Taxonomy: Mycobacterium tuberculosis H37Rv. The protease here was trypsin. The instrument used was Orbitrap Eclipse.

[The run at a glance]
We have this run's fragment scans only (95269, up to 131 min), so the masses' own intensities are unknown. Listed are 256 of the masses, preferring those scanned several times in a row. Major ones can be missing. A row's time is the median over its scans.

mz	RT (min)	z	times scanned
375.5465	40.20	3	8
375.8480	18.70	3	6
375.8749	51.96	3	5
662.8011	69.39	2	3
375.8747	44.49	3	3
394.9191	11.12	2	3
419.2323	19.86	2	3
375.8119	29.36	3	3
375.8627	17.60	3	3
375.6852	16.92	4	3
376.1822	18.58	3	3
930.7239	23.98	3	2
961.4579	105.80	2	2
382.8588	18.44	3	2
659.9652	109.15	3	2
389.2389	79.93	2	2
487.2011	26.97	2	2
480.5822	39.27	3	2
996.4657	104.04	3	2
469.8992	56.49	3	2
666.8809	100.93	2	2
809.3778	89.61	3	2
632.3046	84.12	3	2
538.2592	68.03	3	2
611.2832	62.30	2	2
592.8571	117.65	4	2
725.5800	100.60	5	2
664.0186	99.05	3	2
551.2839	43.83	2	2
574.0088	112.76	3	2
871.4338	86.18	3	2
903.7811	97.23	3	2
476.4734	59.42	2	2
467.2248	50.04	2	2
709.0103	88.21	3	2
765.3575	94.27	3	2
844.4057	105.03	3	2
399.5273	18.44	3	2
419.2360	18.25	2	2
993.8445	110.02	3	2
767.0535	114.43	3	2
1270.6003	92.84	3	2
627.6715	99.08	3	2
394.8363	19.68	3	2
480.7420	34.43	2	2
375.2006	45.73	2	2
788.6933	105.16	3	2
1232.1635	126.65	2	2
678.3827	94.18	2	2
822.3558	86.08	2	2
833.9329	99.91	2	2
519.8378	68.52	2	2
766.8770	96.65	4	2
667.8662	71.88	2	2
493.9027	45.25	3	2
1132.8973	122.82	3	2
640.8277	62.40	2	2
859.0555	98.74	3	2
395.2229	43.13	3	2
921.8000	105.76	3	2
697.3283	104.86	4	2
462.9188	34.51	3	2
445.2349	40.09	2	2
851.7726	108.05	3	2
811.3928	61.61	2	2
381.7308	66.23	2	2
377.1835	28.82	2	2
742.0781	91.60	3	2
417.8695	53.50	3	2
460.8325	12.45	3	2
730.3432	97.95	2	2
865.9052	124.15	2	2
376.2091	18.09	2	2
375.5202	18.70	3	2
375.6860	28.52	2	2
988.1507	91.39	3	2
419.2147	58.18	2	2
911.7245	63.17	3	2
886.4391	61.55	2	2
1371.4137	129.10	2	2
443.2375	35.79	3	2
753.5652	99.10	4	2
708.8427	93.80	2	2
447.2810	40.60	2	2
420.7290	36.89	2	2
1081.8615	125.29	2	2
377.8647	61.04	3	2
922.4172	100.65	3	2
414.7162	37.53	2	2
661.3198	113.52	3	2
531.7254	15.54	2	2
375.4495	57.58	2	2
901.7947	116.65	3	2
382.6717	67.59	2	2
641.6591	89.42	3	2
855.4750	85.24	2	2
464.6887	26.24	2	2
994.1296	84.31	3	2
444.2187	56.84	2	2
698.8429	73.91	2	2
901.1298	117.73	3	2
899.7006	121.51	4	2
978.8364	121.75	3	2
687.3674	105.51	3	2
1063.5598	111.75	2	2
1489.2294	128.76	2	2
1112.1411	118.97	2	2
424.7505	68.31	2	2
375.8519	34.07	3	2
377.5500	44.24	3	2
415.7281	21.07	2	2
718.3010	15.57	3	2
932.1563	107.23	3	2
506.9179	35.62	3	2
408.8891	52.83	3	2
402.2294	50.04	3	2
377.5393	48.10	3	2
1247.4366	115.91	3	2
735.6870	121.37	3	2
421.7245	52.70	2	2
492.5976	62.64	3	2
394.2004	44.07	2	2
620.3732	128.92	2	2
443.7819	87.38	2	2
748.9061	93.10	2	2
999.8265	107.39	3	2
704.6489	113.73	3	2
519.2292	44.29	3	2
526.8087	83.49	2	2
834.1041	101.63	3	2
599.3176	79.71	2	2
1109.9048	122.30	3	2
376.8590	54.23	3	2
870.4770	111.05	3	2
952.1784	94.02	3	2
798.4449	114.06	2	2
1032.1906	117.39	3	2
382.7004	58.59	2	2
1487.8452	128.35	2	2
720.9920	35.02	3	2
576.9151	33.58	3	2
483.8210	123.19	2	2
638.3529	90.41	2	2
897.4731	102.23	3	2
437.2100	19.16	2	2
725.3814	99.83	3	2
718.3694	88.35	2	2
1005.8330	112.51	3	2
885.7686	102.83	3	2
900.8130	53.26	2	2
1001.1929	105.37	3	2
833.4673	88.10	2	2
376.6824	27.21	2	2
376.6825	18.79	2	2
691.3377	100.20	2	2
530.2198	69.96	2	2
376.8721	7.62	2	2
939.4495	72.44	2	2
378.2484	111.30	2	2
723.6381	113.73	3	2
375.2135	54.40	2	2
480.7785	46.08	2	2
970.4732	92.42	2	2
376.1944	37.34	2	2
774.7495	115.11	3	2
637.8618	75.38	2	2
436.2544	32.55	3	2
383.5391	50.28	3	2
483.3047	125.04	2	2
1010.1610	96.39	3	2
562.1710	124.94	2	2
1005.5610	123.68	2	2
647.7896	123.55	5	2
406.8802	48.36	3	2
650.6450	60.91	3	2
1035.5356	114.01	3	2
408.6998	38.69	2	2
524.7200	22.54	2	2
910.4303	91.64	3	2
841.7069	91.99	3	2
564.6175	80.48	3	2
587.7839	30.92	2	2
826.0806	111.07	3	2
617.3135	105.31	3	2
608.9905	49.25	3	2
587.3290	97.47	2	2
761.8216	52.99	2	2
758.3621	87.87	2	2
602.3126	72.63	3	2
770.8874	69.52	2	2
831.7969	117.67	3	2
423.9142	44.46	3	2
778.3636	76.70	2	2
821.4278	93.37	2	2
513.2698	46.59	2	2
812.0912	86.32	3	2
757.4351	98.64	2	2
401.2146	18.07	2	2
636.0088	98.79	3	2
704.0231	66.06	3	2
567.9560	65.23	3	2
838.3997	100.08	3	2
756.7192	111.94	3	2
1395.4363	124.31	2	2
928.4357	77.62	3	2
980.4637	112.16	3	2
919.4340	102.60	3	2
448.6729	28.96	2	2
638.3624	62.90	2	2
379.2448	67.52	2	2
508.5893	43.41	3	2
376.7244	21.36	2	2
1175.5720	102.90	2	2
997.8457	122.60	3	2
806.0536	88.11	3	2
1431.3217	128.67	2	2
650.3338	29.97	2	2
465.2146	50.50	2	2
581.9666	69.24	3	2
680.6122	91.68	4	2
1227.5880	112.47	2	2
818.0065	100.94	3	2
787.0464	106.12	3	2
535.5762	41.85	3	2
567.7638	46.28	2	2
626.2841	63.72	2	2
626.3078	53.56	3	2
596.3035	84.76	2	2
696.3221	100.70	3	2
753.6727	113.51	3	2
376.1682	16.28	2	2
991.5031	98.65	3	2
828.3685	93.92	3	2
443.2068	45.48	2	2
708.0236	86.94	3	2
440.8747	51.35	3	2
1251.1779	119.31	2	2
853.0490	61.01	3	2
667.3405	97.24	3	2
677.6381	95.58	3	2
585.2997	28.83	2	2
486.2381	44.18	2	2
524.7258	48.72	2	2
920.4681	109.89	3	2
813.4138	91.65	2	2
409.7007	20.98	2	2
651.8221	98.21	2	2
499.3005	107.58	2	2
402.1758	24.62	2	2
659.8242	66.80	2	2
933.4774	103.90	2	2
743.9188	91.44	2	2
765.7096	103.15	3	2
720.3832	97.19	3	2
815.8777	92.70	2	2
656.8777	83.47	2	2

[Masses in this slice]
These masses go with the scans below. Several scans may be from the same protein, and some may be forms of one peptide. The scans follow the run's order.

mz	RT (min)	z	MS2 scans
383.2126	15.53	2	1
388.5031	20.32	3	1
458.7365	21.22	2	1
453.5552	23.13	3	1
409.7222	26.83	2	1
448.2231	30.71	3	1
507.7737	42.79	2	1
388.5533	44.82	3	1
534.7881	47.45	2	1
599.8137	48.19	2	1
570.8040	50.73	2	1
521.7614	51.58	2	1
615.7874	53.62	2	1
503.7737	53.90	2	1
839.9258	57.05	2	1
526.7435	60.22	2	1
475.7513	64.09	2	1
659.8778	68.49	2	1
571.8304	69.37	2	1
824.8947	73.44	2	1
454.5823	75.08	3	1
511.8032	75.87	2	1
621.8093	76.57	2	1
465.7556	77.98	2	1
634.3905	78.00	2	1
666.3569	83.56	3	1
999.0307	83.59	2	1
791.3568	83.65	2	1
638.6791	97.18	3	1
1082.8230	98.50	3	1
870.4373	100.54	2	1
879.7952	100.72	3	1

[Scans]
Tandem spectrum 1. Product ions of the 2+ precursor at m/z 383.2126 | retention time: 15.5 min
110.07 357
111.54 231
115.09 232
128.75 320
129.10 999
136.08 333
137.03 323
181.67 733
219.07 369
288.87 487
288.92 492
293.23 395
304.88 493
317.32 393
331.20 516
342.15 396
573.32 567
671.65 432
Proposed peptide: no peptide assigned

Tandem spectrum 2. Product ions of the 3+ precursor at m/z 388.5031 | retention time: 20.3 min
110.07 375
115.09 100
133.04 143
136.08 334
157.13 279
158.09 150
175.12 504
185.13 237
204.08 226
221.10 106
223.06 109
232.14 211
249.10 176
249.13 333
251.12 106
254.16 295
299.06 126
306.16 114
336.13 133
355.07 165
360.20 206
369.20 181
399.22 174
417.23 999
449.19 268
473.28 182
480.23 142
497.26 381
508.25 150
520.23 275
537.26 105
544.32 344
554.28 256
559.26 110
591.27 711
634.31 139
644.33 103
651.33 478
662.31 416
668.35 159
Proposed peptide: EHSAAC[Carbamidomethyl]TTMR, medium
Fragment matches:
- 110.07: imm H
- 133.04: imm C(cam)
- 158.09: y1-NH3
- 175.12: y1
- 249.10: b2-H2O
- 306.16: y2
- 336.13: b3-H2O
- 449.19: y8(2+)
- 508.25: y4
Probably mixed in: RPYPPGQHGR [z=3] - y2 232.14, b2 254.16, y3 369.20, b3 417.23, y4 497.26, y5 554.28, y6 651.33, b6 668.35

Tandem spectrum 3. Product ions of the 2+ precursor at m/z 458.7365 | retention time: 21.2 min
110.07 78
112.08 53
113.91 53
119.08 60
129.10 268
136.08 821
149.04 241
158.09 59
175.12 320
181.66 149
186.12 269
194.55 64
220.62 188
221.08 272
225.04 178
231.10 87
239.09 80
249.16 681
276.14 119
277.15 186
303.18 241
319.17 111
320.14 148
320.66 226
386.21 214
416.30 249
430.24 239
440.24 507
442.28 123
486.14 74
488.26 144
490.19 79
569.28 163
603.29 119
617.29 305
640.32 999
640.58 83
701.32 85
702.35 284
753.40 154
Proposed peptide: YLAEHGAR, high
Fragment matches:
- 110.07: imm H
- 136.08: imm Y
- 158.09: y1-NH3
- 175.12: y1
- 220.62: y4(2+)
- 249.16: a2
- 276.14: y5-H2O(2+)
- 277.15: b2
- 303.18: y3
- 320.66: y6(2+)
- 440.24: y4
- 569.28: y5
- 640.32: y6
- 753.40: y7

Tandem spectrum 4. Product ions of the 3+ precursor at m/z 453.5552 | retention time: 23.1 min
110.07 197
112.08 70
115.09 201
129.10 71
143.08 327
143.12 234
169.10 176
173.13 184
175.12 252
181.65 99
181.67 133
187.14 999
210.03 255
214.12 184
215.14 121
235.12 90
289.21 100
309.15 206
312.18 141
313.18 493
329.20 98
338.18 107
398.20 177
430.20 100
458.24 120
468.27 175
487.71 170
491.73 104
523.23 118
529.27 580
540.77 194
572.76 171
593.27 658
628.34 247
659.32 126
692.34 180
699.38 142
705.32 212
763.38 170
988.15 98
Proposed peptide: TIVADHQQSGM[Oxidation]R, fairly high
Fragment matches:
- 110.07: imm H
- 175.12: y1
- 187.14: a2
- 215.14: b2
- 398.20: y7-CH4SO(2+)
- 430.20: y7(2+)
- 487.71: y8(2+)
- 523.23: y9(2+)
- 540.77: y10-CH4SO(2+)
- 572.76: y10(2+)
Probably mixed in: AAAVAEAM[Oxidation]R [z=2] - b2 143.08, b3 214.12, y5 593.27, y6 692.34, y7 763.38

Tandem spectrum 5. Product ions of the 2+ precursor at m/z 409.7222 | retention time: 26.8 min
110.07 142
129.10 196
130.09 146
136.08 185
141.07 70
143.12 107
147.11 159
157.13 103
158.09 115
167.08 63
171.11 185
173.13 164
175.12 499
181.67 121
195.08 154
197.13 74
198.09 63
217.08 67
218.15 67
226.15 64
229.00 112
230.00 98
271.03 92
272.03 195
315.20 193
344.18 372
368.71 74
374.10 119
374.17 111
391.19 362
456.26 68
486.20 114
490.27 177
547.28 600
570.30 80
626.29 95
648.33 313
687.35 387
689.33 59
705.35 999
Proposed peptide: IGTGVSER, high
Fragment matches:
- 143.12: a2
- 158.09: y1-NH3
- 171.11: b2
- 175.12: y1
- 217.08: SE internal
- 344.18: y7-H2O(2+)
- 374.17: y3-NH3
- 391.19: y3
- 490.27: y4
- 547.28: y5
- 648.33: y6
- 687.35: y7-H2O
- 705.35: y7

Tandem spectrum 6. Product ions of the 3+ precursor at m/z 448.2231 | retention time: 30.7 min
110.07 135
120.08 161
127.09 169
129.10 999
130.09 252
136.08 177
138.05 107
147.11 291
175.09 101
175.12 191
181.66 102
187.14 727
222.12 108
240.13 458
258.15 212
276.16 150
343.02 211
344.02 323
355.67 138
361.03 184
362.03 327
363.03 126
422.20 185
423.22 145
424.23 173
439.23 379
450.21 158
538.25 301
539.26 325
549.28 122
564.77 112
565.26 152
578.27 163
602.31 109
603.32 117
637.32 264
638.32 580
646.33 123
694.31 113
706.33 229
Against scan 4, this peptide measures about 16.00 Da lighter. The peaks in common include that scan's y1. Shifted by that mass, divided by the ion's charge: that scan's y7(2+) to 422.20, y10(2+) to 564.77.
Proposed peptide: TIVADHQQSGMR, high
Fragment matches:
- 110.07: imm H
- 175.12: y1
- 187.14: a2
- 422.20: y7(2+)
- 450.21: y4
- 564.77: y10(2+)
- 578.27: y5
- 637.32: b6
- 706.33: y6

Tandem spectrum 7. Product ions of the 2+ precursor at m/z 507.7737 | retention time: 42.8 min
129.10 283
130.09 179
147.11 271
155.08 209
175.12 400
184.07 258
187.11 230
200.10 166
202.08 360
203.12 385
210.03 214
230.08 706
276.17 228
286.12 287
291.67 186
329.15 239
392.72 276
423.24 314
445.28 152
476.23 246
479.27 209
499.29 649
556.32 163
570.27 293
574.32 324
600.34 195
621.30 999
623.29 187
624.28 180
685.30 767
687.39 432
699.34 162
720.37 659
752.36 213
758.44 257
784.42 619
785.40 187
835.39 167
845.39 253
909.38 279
Proposed peptide: MVPSTPVAGR, fairly high
Fragment matches:
- 175.12: y1
- 203.12: a2
- 291.67: y6-H2O(2+)
- 392.72: y8(2+)
- 499.29: y5
- 600.34: y6
- 687.39: y7
- 784.42: y8
Probably mixed in: NDVDM[Oxidation]FTR [z=2] - b2 230.08, y2 276.17, b3 329.15, y3 423.24, y4 570.27, y5 685.30

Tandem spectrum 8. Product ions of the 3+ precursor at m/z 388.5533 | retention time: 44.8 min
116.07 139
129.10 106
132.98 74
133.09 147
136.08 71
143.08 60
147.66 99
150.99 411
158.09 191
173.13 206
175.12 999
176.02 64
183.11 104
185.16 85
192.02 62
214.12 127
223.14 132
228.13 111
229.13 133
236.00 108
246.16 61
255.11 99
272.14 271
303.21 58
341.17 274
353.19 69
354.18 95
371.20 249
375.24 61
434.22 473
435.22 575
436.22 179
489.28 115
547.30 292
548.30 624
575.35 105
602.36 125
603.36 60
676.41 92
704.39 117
Proposed peptide: STATSLLGEKR as its M+1 isotope, medium
Fragment matches:
- 158.09: y1-NH3
- 175.12: y1
- 303.21: y2
- 489.28: y4
- 602.36: y5

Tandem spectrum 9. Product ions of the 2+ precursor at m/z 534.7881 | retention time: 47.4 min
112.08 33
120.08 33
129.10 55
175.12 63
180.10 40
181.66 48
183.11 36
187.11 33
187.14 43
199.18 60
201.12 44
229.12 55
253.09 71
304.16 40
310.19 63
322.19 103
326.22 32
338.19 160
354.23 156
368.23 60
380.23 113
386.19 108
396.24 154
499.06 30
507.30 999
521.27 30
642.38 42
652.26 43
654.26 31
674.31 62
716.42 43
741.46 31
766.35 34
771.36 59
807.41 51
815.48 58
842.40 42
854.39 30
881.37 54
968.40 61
Proposed peptide: LIAPPGTDER, fairly high
Fragment matches:
- 175.12: y1
- 199.18: a2
- 304.16: y2
- 386.19: y7(2+)
- 674.31: y6
- 771.36: y7
- 842.40: y8

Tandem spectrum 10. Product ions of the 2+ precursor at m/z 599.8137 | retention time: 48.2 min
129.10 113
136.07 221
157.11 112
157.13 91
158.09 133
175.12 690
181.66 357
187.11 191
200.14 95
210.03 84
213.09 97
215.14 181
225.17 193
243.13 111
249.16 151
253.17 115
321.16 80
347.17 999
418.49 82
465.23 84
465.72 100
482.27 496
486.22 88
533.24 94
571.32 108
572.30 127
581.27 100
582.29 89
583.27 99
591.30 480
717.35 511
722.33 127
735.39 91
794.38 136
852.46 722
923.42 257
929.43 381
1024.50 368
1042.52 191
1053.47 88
Proposed peptide: RLPDALADGDR, high
Fragment matches:
- 157.11: y1-H2O
- 158.09: y1-NH3
- 175.12: y1
- 213.09: PD internal
- 253.17: b2-NH3
- 347.17: y3
- 482.27: b4
- 533.24: y5
- 583.27: PDALAD internal
- 591.30: p-NH3(2+)
- 717.35: y7
- 852.46: b8
- 929.43: y9
- 1024.50: b10
- 1042.52: y10

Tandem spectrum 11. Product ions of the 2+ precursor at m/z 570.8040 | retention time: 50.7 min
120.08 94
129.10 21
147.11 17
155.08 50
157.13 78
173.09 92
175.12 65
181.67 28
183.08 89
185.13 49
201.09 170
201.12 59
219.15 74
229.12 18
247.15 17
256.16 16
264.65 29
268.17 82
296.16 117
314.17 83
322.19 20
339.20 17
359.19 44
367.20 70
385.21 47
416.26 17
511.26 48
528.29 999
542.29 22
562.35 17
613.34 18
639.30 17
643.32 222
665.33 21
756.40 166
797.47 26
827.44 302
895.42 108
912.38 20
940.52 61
Proposed peptide: EAIAIDPQQR, high
Fragment matches:
- 157.13: AI-CO internal
- 173.09: a2
- 175.12: y1
- 183.08: b2-H2O
- 185.13: AI internal
- 201.09: b2
- 201.12: ID-CO internal
- 229.12: ID internal
- 256.16: AIA internal
- 296.16: b3-H2O
- 314.17: b3
- 367.20: b4-H2O
- 385.21: b4
- 511.26: y4-NH3
- 528.29: y4
- 643.32: y5
- 756.40: y6
- 827.44: y7
- 940.52: y8

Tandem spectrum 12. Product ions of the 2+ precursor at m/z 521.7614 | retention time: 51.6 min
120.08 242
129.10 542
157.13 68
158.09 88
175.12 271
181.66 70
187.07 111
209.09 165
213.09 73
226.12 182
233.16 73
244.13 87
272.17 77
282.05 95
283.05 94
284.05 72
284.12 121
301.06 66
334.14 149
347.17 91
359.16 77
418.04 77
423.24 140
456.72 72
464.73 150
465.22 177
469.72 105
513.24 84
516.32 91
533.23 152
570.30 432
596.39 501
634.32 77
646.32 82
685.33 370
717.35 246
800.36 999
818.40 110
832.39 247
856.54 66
Against scan 10, the neutral mass is about 156.10 Da lighter. Recurring here: that scan's y1, y3, y5 and y7.
Proposed peptide: LPDALADGDR, high
Fragment matches:
- 158.09: y1-NH3
- 175.12: y1
- 284.12: PDA internal
- 347.17: y3
- 456.72: y9-NH3(2+)
- 465.22: y9(2+)
- 513.24: p-NH3(2+)
- 533.23: y5
- 646.32: y6
- 717.35: y7
- 832.39: y8

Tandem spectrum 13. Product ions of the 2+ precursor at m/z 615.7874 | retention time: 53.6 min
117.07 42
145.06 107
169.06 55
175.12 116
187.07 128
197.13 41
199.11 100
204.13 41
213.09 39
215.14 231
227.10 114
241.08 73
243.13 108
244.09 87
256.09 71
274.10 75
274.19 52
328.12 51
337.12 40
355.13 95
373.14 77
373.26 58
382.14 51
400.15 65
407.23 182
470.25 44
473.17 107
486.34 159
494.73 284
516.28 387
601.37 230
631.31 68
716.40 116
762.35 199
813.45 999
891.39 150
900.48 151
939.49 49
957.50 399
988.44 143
Proposed peptide: ELPEMDPSGAGK, high
Fragment matches:
- 204.13: y2
- 215.14: a2
- 243.13: b2
- 473.17: PEMD internal
- 494.73: y10(2+)
- 516.28: y6
- 631.31: y7
- 762.35: y8
- 891.39: y9
- 988.44: y10
Probably mixed in: SGEGSPDDLVVR [z=2] - b2 145.06, y1 175.12, b3 274.10, y2 274.19, y3 373.26, y4 486.34, y5 601.37, y6 716.40, y7 813.45, y8 900.48, y9 957.50

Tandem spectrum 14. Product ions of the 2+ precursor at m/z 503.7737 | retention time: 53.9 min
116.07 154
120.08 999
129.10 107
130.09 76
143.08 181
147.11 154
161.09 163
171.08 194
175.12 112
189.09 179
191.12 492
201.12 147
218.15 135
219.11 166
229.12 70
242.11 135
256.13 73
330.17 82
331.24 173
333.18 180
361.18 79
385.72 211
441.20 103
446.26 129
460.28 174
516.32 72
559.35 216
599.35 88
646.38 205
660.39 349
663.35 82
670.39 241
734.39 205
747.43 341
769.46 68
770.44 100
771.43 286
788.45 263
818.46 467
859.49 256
Proposed peptide: STATSLLGEK, high
Fragment matches:
- 129.10: y1-H2O
- 130.09: y1-NH3
- 147.11: y1
- 161.09: a2
- 171.08: b2-H2O
- 189.09: b2
- 242.11: b3-H2O
- 333.18: y3
- 446.26: y4
- 559.35: y5
- 646.38: y6
- 747.43: y7
- 818.46: y8
Probably mixed in: FAQTVELAK [z=2] - y2 218.15, b2 219.11, y3 331.24, y4 460.28, y6 660.39, y7 788.45, y8 859.49

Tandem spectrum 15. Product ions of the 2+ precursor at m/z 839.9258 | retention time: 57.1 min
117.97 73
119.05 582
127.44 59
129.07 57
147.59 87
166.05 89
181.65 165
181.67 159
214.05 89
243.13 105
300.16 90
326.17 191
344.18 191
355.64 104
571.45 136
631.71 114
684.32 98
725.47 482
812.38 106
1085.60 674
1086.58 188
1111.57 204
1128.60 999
Proposed peptide: none found

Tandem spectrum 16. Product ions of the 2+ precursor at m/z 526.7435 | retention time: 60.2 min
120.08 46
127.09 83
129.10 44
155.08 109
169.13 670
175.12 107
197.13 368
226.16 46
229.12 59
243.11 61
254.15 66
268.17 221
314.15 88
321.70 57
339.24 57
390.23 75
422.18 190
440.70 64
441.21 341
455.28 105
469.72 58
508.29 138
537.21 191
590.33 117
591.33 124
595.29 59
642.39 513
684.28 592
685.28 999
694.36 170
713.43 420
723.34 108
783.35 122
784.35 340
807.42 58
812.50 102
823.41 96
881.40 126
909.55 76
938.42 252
Proposed peptide: DNEWYVAR, fairly high
Fragment matches:
- 175.12: y1
- 508.29: y4
- 694.36: y5
- 823.41: y6
Probably mixed in: AAPVAPVLSAR [z=2] - y6 642.39, y7 713.43, y8 812.50, y9 909.55

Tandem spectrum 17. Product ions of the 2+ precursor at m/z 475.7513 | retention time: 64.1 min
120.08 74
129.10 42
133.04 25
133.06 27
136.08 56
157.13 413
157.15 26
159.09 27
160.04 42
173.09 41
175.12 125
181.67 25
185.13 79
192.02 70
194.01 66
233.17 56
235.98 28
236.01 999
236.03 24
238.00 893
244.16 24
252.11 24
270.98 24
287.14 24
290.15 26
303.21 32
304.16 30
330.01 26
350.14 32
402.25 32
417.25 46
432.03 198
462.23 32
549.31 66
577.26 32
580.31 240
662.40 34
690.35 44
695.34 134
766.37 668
Proposed peptide: AIADYLER, high
Fragment matches:
- 136.08: imm Y
- 157.13: a2
- 175.12: y1
- 185.13: b2
- 287.14: y2-NH3
- 304.16: y2
- 350.14: ADY internal
- 417.25: y3
- 580.31: y4
- 695.34: y5
- 766.37: y6

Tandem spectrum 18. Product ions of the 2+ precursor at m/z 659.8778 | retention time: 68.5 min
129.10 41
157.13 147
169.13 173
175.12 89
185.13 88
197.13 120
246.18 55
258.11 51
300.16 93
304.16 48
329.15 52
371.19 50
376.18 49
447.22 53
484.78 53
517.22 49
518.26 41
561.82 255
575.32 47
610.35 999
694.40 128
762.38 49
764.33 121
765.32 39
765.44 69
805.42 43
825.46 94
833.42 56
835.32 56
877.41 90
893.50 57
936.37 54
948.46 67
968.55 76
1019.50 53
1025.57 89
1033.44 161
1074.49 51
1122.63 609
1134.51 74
Proposed peptide: VPPGPGQIEVAVR, fairly high
Fragment matches:
- 169.13: a2
- 175.12: y1
- 197.13: b2
- 300.16: EVA internal
- 371.19: QIE internal
- 484.78: y9(2+)
- 561.82: y11(2+)
- 610.35: y12(2+)
- 968.55: y9
- 1025.57: y10
- 1122.63: y11

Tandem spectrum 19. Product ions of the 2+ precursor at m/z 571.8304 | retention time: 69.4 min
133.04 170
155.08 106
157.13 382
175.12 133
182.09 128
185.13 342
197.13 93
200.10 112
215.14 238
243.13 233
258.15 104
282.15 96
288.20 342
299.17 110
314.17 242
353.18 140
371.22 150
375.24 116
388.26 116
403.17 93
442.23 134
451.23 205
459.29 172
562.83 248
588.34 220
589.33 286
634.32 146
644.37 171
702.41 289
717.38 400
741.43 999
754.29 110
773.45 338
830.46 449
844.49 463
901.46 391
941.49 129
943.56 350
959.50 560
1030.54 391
Proposed peptide: QAVAAIVDTVR, high
Fragment matches:
- 175.12: y1
- 182.09: b2-H2O
- 200.10: b2
- 282.15: b3-NH3
- 299.17: b3
- 353.18: b4-NH3
- 375.24: y3
- 562.83: p-H2O(2+)
- 589.33: y5
- 702.41: y6
- 773.45: y7
- 844.49: y8
- 943.56: y9
Probably mixed in: LAELEEALQK [z=2] - b2 185.13, b3 314.17, y3 388.26, y4 459.29, y5 588.34, y6 717.38, y7 830.46, y8 959.50, y9 1030.54

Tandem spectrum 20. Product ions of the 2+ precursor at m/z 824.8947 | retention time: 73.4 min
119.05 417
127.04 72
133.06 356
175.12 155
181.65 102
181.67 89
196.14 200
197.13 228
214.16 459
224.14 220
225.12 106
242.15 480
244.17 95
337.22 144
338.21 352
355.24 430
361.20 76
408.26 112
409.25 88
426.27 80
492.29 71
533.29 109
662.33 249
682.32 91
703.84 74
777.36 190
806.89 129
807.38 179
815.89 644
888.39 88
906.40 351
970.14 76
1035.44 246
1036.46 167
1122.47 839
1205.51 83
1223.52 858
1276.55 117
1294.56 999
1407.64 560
Proposed peptide: QLLATSEEDETAWR, high
Fragment matches:
- 175.12: y1
- 214.16: a2
- 224.14: b2-H2O
- 225.12: b2-NH3
- 242.15: b2
- 337.22: b3-H2O
- 338.21: b3-NH3
- 355.24: b3
- 361.20: y2
- 408.26: b4-H2O
- 409.25: b4-NH3
- 426.27: b4
- 533.29: y4
- 662.33: y5
- 777.36: y6
- 815.89: p-H2O(2+)
- 888.39: y7-H2O
- 906.40: y7
- 1035.44: y8
- 1122.47: y9
- 1205.51: y10-H2O
- 1223.52: y10
- 1276.55: y11-H2O
- 1294.56: y11
- 1407.64: y12

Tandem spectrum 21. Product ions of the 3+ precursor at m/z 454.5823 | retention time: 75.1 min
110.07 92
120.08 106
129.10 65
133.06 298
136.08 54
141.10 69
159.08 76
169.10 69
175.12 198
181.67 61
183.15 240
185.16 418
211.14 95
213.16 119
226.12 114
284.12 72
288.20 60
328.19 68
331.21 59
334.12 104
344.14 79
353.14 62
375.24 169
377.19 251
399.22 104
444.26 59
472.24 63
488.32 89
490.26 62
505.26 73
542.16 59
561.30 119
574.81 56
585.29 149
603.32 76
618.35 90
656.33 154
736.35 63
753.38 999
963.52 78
Proposed peptide: LVDAPLPAWSHR, high
Fragment matches:
- 110.07: imm H
- 141.10: AP-CO internal
- 169.10: AP internal
- 175.12: y1
- 183.15: PL-CO internal
- 185.16: a2
- 211.14: PL internal
- 213.16: b2
- 328.19: b3
- 377.19: y6(2+)
- 585.29: y4
- 656.33: y5
- 736.35: y6-NH3
- 753.38: y6

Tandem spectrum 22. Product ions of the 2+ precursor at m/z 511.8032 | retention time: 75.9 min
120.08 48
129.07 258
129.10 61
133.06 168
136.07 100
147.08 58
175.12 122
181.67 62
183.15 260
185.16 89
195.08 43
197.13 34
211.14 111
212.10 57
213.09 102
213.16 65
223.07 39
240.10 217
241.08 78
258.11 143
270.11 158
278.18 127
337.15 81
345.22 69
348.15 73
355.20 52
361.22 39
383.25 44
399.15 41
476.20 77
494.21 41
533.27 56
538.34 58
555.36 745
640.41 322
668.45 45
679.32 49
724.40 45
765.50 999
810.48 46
Proposed peptide: EQPLPLGLR, high
Fragment matches:
- 175.12: y1
- 183.15: PL-CO internal
- 211.14: PL internal
- 240.10: b2-H2O
- 241.08: b2-NH3
- 258.11: b2
- 278.18: y5(2+)
- 337.15: b3-H2O
- 345.22: y3
- 383.25: y7(2+)
- 538.34: y5-NH3
- 555.36: y5
- 668.45: y6
- 765.50: y7

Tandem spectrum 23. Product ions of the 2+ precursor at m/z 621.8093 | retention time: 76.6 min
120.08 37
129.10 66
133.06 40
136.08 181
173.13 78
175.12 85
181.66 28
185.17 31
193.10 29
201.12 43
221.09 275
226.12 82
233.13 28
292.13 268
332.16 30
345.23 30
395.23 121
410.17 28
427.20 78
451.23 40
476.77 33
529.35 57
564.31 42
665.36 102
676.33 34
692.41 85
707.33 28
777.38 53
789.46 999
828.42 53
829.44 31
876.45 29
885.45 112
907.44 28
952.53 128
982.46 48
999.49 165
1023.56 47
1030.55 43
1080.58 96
Proposed peptide: GSVNGYTLFER, high
Fragment matches:
- 120.08: imm F
- 136.08: imm Y
- 175.12: y1
- 226.12: b3-H2O
- 451.23: y3
- 564.31: y4
- 665.36: y5
- 828.42: y6
- 885.45: y7
- 982.46: y8-NH3
- 999.49: y8
Probably mixed in: YGAYPYAIAVR [z=2] - b2 221.09, b3 292.13, y3 345.23, y5 529.35, y6 692.41, y7 789.46, y8 952.53, y9 1023.56, y10 1080.58

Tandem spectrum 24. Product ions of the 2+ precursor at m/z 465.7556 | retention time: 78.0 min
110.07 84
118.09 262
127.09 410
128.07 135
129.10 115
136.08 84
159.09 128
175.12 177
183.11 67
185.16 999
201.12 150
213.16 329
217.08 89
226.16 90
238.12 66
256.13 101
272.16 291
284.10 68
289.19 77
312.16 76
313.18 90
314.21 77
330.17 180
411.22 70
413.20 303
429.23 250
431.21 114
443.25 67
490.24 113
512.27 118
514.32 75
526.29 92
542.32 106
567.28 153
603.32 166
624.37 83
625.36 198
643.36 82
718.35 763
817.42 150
Proposed peptide: LVDIWER, high
Fragment matches:
- 159.09: imm W
- 175.12: y1
- 185.16: a2
- 213.16: b2
- 490.24: y3
- 603.32: y4
- 718.35: y5
- 817.42: y6

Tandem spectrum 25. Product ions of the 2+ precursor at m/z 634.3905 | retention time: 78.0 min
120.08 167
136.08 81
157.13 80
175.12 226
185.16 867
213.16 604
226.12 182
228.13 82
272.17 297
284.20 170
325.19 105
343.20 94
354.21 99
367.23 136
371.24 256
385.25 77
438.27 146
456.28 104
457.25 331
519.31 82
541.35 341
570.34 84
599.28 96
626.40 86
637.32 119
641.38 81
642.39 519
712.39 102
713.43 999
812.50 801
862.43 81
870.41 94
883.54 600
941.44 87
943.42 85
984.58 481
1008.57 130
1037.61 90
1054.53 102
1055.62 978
Proposed peptide: LVATAVATGLPVR, high
Fragment matches:
- 175.12: y1
- 185.16: a2
- 213.16: b2
- 284.20: b3
- 343.20: VATA internal
- 354.21: y3-NH3
- 367.23: b4-H2O
- 371.24: y3
- 385.25: b4
- 438.27: b5-H2O
- 456.28: b5
- 519.31: y11-H2O(2+)
- 541.35: y5
- 642.39: y6
- 713.43: y7
- 812.50: y8
- 883.54: y9
- 984.58: y10
- 1037.61: y11-H2O
- 1055.62: y11

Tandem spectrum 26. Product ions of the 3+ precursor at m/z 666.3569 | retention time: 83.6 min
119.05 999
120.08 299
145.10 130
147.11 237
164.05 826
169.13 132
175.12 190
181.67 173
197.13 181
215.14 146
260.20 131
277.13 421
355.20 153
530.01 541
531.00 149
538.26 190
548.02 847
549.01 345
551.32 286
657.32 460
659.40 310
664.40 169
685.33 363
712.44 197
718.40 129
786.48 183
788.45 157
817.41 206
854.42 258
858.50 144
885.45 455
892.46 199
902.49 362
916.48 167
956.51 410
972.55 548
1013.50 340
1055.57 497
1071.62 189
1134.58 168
Proposed peptide: PVSAPVLSGDTANEGTQLIK, fairly high
Fragment matches:
- 147.11: y1
- 169.13: a2
- 197.13: b2
- 260.20: y2
- 355.20: b4
- 551.32: b6
- 659.40: y6
- 664.40: b7
- 788.45: y7
- 892.46: y18-NH3(2+)
- 902.49: y8
- 956.51: y9-NH3

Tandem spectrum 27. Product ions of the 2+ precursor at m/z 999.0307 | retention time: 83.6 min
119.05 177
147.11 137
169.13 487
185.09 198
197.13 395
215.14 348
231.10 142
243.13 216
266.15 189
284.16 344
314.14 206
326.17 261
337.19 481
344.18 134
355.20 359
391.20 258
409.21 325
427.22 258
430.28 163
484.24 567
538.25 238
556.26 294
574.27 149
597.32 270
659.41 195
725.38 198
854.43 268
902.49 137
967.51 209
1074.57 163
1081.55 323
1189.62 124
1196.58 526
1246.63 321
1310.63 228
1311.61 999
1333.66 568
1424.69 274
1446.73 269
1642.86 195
The same neutral mass as scan 26, at another charge and at about the same time. Recurring here: scan 26's b2, b4, y1, y6 and y8.
Proposed peptide: PVSAPVLSGDTANEGTQLIK, high
Fragment matches:
- 147.11: y1
- 169.13: a2
- 197.13: b2
- 266.15: b3-H2O
- 284.16: b3
- 337.19: b4-H2O
- 355.20: b4
- 659.41: y6
- 902.49: y8
- 1074.57: y10
- 1189.62: y11
- 1246.63: y12
- 1333.66: y13
- 1446.73: y14
- 1642.86: y16

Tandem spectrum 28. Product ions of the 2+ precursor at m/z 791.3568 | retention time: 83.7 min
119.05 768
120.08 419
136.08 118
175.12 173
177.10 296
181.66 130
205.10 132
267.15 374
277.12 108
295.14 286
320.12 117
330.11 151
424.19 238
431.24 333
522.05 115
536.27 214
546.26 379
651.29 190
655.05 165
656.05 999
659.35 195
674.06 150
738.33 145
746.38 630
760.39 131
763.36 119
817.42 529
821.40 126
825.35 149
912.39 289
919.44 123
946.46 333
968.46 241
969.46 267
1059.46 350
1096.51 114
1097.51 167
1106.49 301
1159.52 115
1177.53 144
Proposed peptide: FFEVFSSSN[Deamidated]GSGTSK, high
Fragment matches:
- 120.08: imm F
- 267.15: a2
- 295.14: b2
- 424.19: b3
- 536.27: y6
- 651.29: y7
- 738.33: y8
- 825.35: y9
- 912.39: y10
- 1059.46: y11

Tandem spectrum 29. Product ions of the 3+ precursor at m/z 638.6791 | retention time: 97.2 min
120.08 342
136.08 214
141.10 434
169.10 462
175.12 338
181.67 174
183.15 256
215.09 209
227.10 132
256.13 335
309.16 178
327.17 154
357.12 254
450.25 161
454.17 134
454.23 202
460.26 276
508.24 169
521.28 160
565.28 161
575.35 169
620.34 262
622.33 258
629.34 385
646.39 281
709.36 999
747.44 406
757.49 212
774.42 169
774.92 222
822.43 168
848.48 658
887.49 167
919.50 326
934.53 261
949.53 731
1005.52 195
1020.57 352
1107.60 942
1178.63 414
Proposed peptide: no reliable match

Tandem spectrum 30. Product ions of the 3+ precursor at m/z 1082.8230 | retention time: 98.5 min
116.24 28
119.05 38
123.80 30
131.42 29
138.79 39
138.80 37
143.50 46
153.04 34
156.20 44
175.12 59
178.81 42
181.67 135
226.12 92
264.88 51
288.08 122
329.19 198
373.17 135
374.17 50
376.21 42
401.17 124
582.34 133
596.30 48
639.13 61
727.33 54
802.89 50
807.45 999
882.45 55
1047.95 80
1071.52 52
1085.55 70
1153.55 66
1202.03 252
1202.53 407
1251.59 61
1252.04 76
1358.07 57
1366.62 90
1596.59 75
Proposed peptide: GDDLITEVPPDRWDC[Carbamidomethyl]DEFYDPQPGVPGR as its M+1 isotope, fairly high
Fragment matches:
- 175.12: y1
- 226.12: PQ internal
- 288.08: b3
- 329.19: y3
- 373.17: a4
- 401.17: b4
- 582.34: y6
- 807.45: y8
- 1085.55: y10
- 1202.03: y20(2+)
- 1202.53: y20(2+) isotope
- 1366.62: y23(2+)

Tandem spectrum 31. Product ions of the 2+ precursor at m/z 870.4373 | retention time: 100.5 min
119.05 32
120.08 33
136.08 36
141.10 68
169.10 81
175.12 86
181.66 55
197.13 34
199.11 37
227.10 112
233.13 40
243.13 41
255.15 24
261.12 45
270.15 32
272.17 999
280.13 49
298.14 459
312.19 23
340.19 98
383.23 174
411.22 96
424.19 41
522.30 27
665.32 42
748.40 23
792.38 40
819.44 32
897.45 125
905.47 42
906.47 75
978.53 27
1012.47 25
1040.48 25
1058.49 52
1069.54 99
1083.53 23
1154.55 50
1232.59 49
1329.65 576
Proposed peptide: APEIPYYSATLFDPR, high
Fragment matches:
- 120.08: imm F
- 136.08: imm Y
- 141.10: a2
- 169.10: b2
- 175.12: y1
- 199.11: PE-CO internal
- 227.10: PE internal
- 233.13: PY-CO internal
- 243.13: EI internal
- 255.15: y2-NH3
- 261.12: PY internal
- 270.15: a3
- 272.17: y2
- 280.13: b3-H2O
- 298.14: b3
- 340.19: PEI internal
- 383.23: a4
- 411.22: b4
- 424.19: PYY internal
- 748.40: y6
- 819.44: y7
- 906.47: y8
- 1069.54: y9
- 1232.59: y10
- 1329.65: y11

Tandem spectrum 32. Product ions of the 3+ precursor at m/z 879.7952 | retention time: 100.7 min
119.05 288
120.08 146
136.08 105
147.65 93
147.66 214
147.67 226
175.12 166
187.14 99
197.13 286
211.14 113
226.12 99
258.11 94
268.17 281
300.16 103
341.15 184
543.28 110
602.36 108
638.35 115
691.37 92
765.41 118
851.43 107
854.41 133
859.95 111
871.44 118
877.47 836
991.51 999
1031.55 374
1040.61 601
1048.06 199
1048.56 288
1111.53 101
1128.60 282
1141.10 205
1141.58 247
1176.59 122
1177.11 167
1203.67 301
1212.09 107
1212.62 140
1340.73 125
Proposed peptide: LTAAGELPMPQSTHYPLVEAATAIR, fairly high
Fragment matches:
- 136.08: imm Y
- 175.12: y1
- 187.14: a2
- 197.13: b2-H2O
- 211.14: LP internal
- 226.12: PQ internal
- 258.11: AGE internal
- 268.17: b3-H2O
- 300.16: GEL internal
- 543.28: b6
- 602.36: y6
- 638.35: b7-H2O
- 877.47: y16(2+)
- 991.51: y18(2+)
- 1040.61: y10
- 1048.06: y19(2+)
- 1048.56: y19(2+) isotope
- 1141.10: y21(2+)
- 1176.59: y22(2+)
- 1203.67: y11
- 1340.73: y12

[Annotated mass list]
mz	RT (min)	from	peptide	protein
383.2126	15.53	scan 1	unknown	-
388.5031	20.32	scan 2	EHSAAC[Carbamidomethyl]TTMR (uncertain)	pks2, if the peptide is right
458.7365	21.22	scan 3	YLAEHGAR	mbtD
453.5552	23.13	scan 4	TIVADHQQSGM[Oxidation]R	pks2
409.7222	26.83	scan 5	IGTGVSER	pks2
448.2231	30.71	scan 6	TIVADHQQSGMR	pks2
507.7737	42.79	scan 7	MVPSTPVAGR	mbtD
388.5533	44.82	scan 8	STATSLLGEKR as its M+1 isotope (uncertain)	sigH, if the peptide is right
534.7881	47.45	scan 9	LIAPPGTDER	mbtD
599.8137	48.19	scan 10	RLPDALADGDR	pks2 (or a close relative)
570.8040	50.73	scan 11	EAIAIDPQQR	pks2
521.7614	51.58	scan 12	LPDALADGDR	pks2 (or a close relative)
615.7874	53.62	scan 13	ELPEMDPSGAGK	pks2
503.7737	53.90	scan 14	STATSLLGEK	sigH
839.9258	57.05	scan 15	unknown	-
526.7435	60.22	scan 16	DNEWYVAR	pks2
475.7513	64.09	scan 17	AIADYLER	mbtD
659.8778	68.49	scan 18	VPPGPGQIEVAVR	pks2
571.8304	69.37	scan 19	QAVAAIVDTVR	mbtD
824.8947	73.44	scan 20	QLLATSEEDETAWR	pks2
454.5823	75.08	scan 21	LVDAPLPAWSHR	pks2
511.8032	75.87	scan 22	EQPLPLGLR	pks2
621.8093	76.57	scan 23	GSVNGYTLFER	mbtD
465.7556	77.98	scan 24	LVDIWER	pks2
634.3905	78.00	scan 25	LVATAVATGLPVR	pks2
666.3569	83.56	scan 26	PVSAPVLSGDTANEGTQLIK	sigH
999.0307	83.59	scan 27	PVSAPVLSGDTANEGTQLIK	sigH
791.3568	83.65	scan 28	FFEVFSSSN[Deamidated]GSGTSK	pks2
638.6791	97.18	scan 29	unknown	-
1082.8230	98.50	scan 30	GDDLITEVPPDRWDC[Carbamidomethyl]DEFYDPQPGVPGR as its M+1 isotope	pks2
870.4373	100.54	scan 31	APEIPYYSATLFDPR	pks2
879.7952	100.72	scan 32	LTAAGELPMPQSTHYPLVEAATAIR	pks2

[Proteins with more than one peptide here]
- Scans 3, 7, 9, 17, 19 and 23: 6 peptides of Polyketide synthetase MbtD (Polyketide synthase) (mbtD, P71719). These scans cover residues 29-36, 145-154, 268-278, 475-484, 638-648 and 685-692 of its 1004 residues.
- Scans 4, 5, 6, 10, 11, 12, 13, 16, 18, 20, 21, 22, 24, 25, 28, 30, 31 and 32: 17 peptides of Phthioceranic/hydroxyphthioceranic acid synthase (pks2, P9WQE9). These scans cover residues 53-80, 106-115, 270-280, 724-730, 767-781, 849-857, 881-892, 1189-1196, 1216-1227, 1384-1405, 1418-1429, 1449-1461, 1711-1735, 1841-1853 and 2015-2029 of its 2126 residues. 2 of the peptides could also come from a close relative. Scan 2 may belong here too.
- Scans 14, 26 and 27: 2 peptides of RNA polymerase sigma factor (sigH, A0A0U0RH89). These scans cover residues 2-11 and 20-39 of its 255 residues. Scan 8 may belong here too.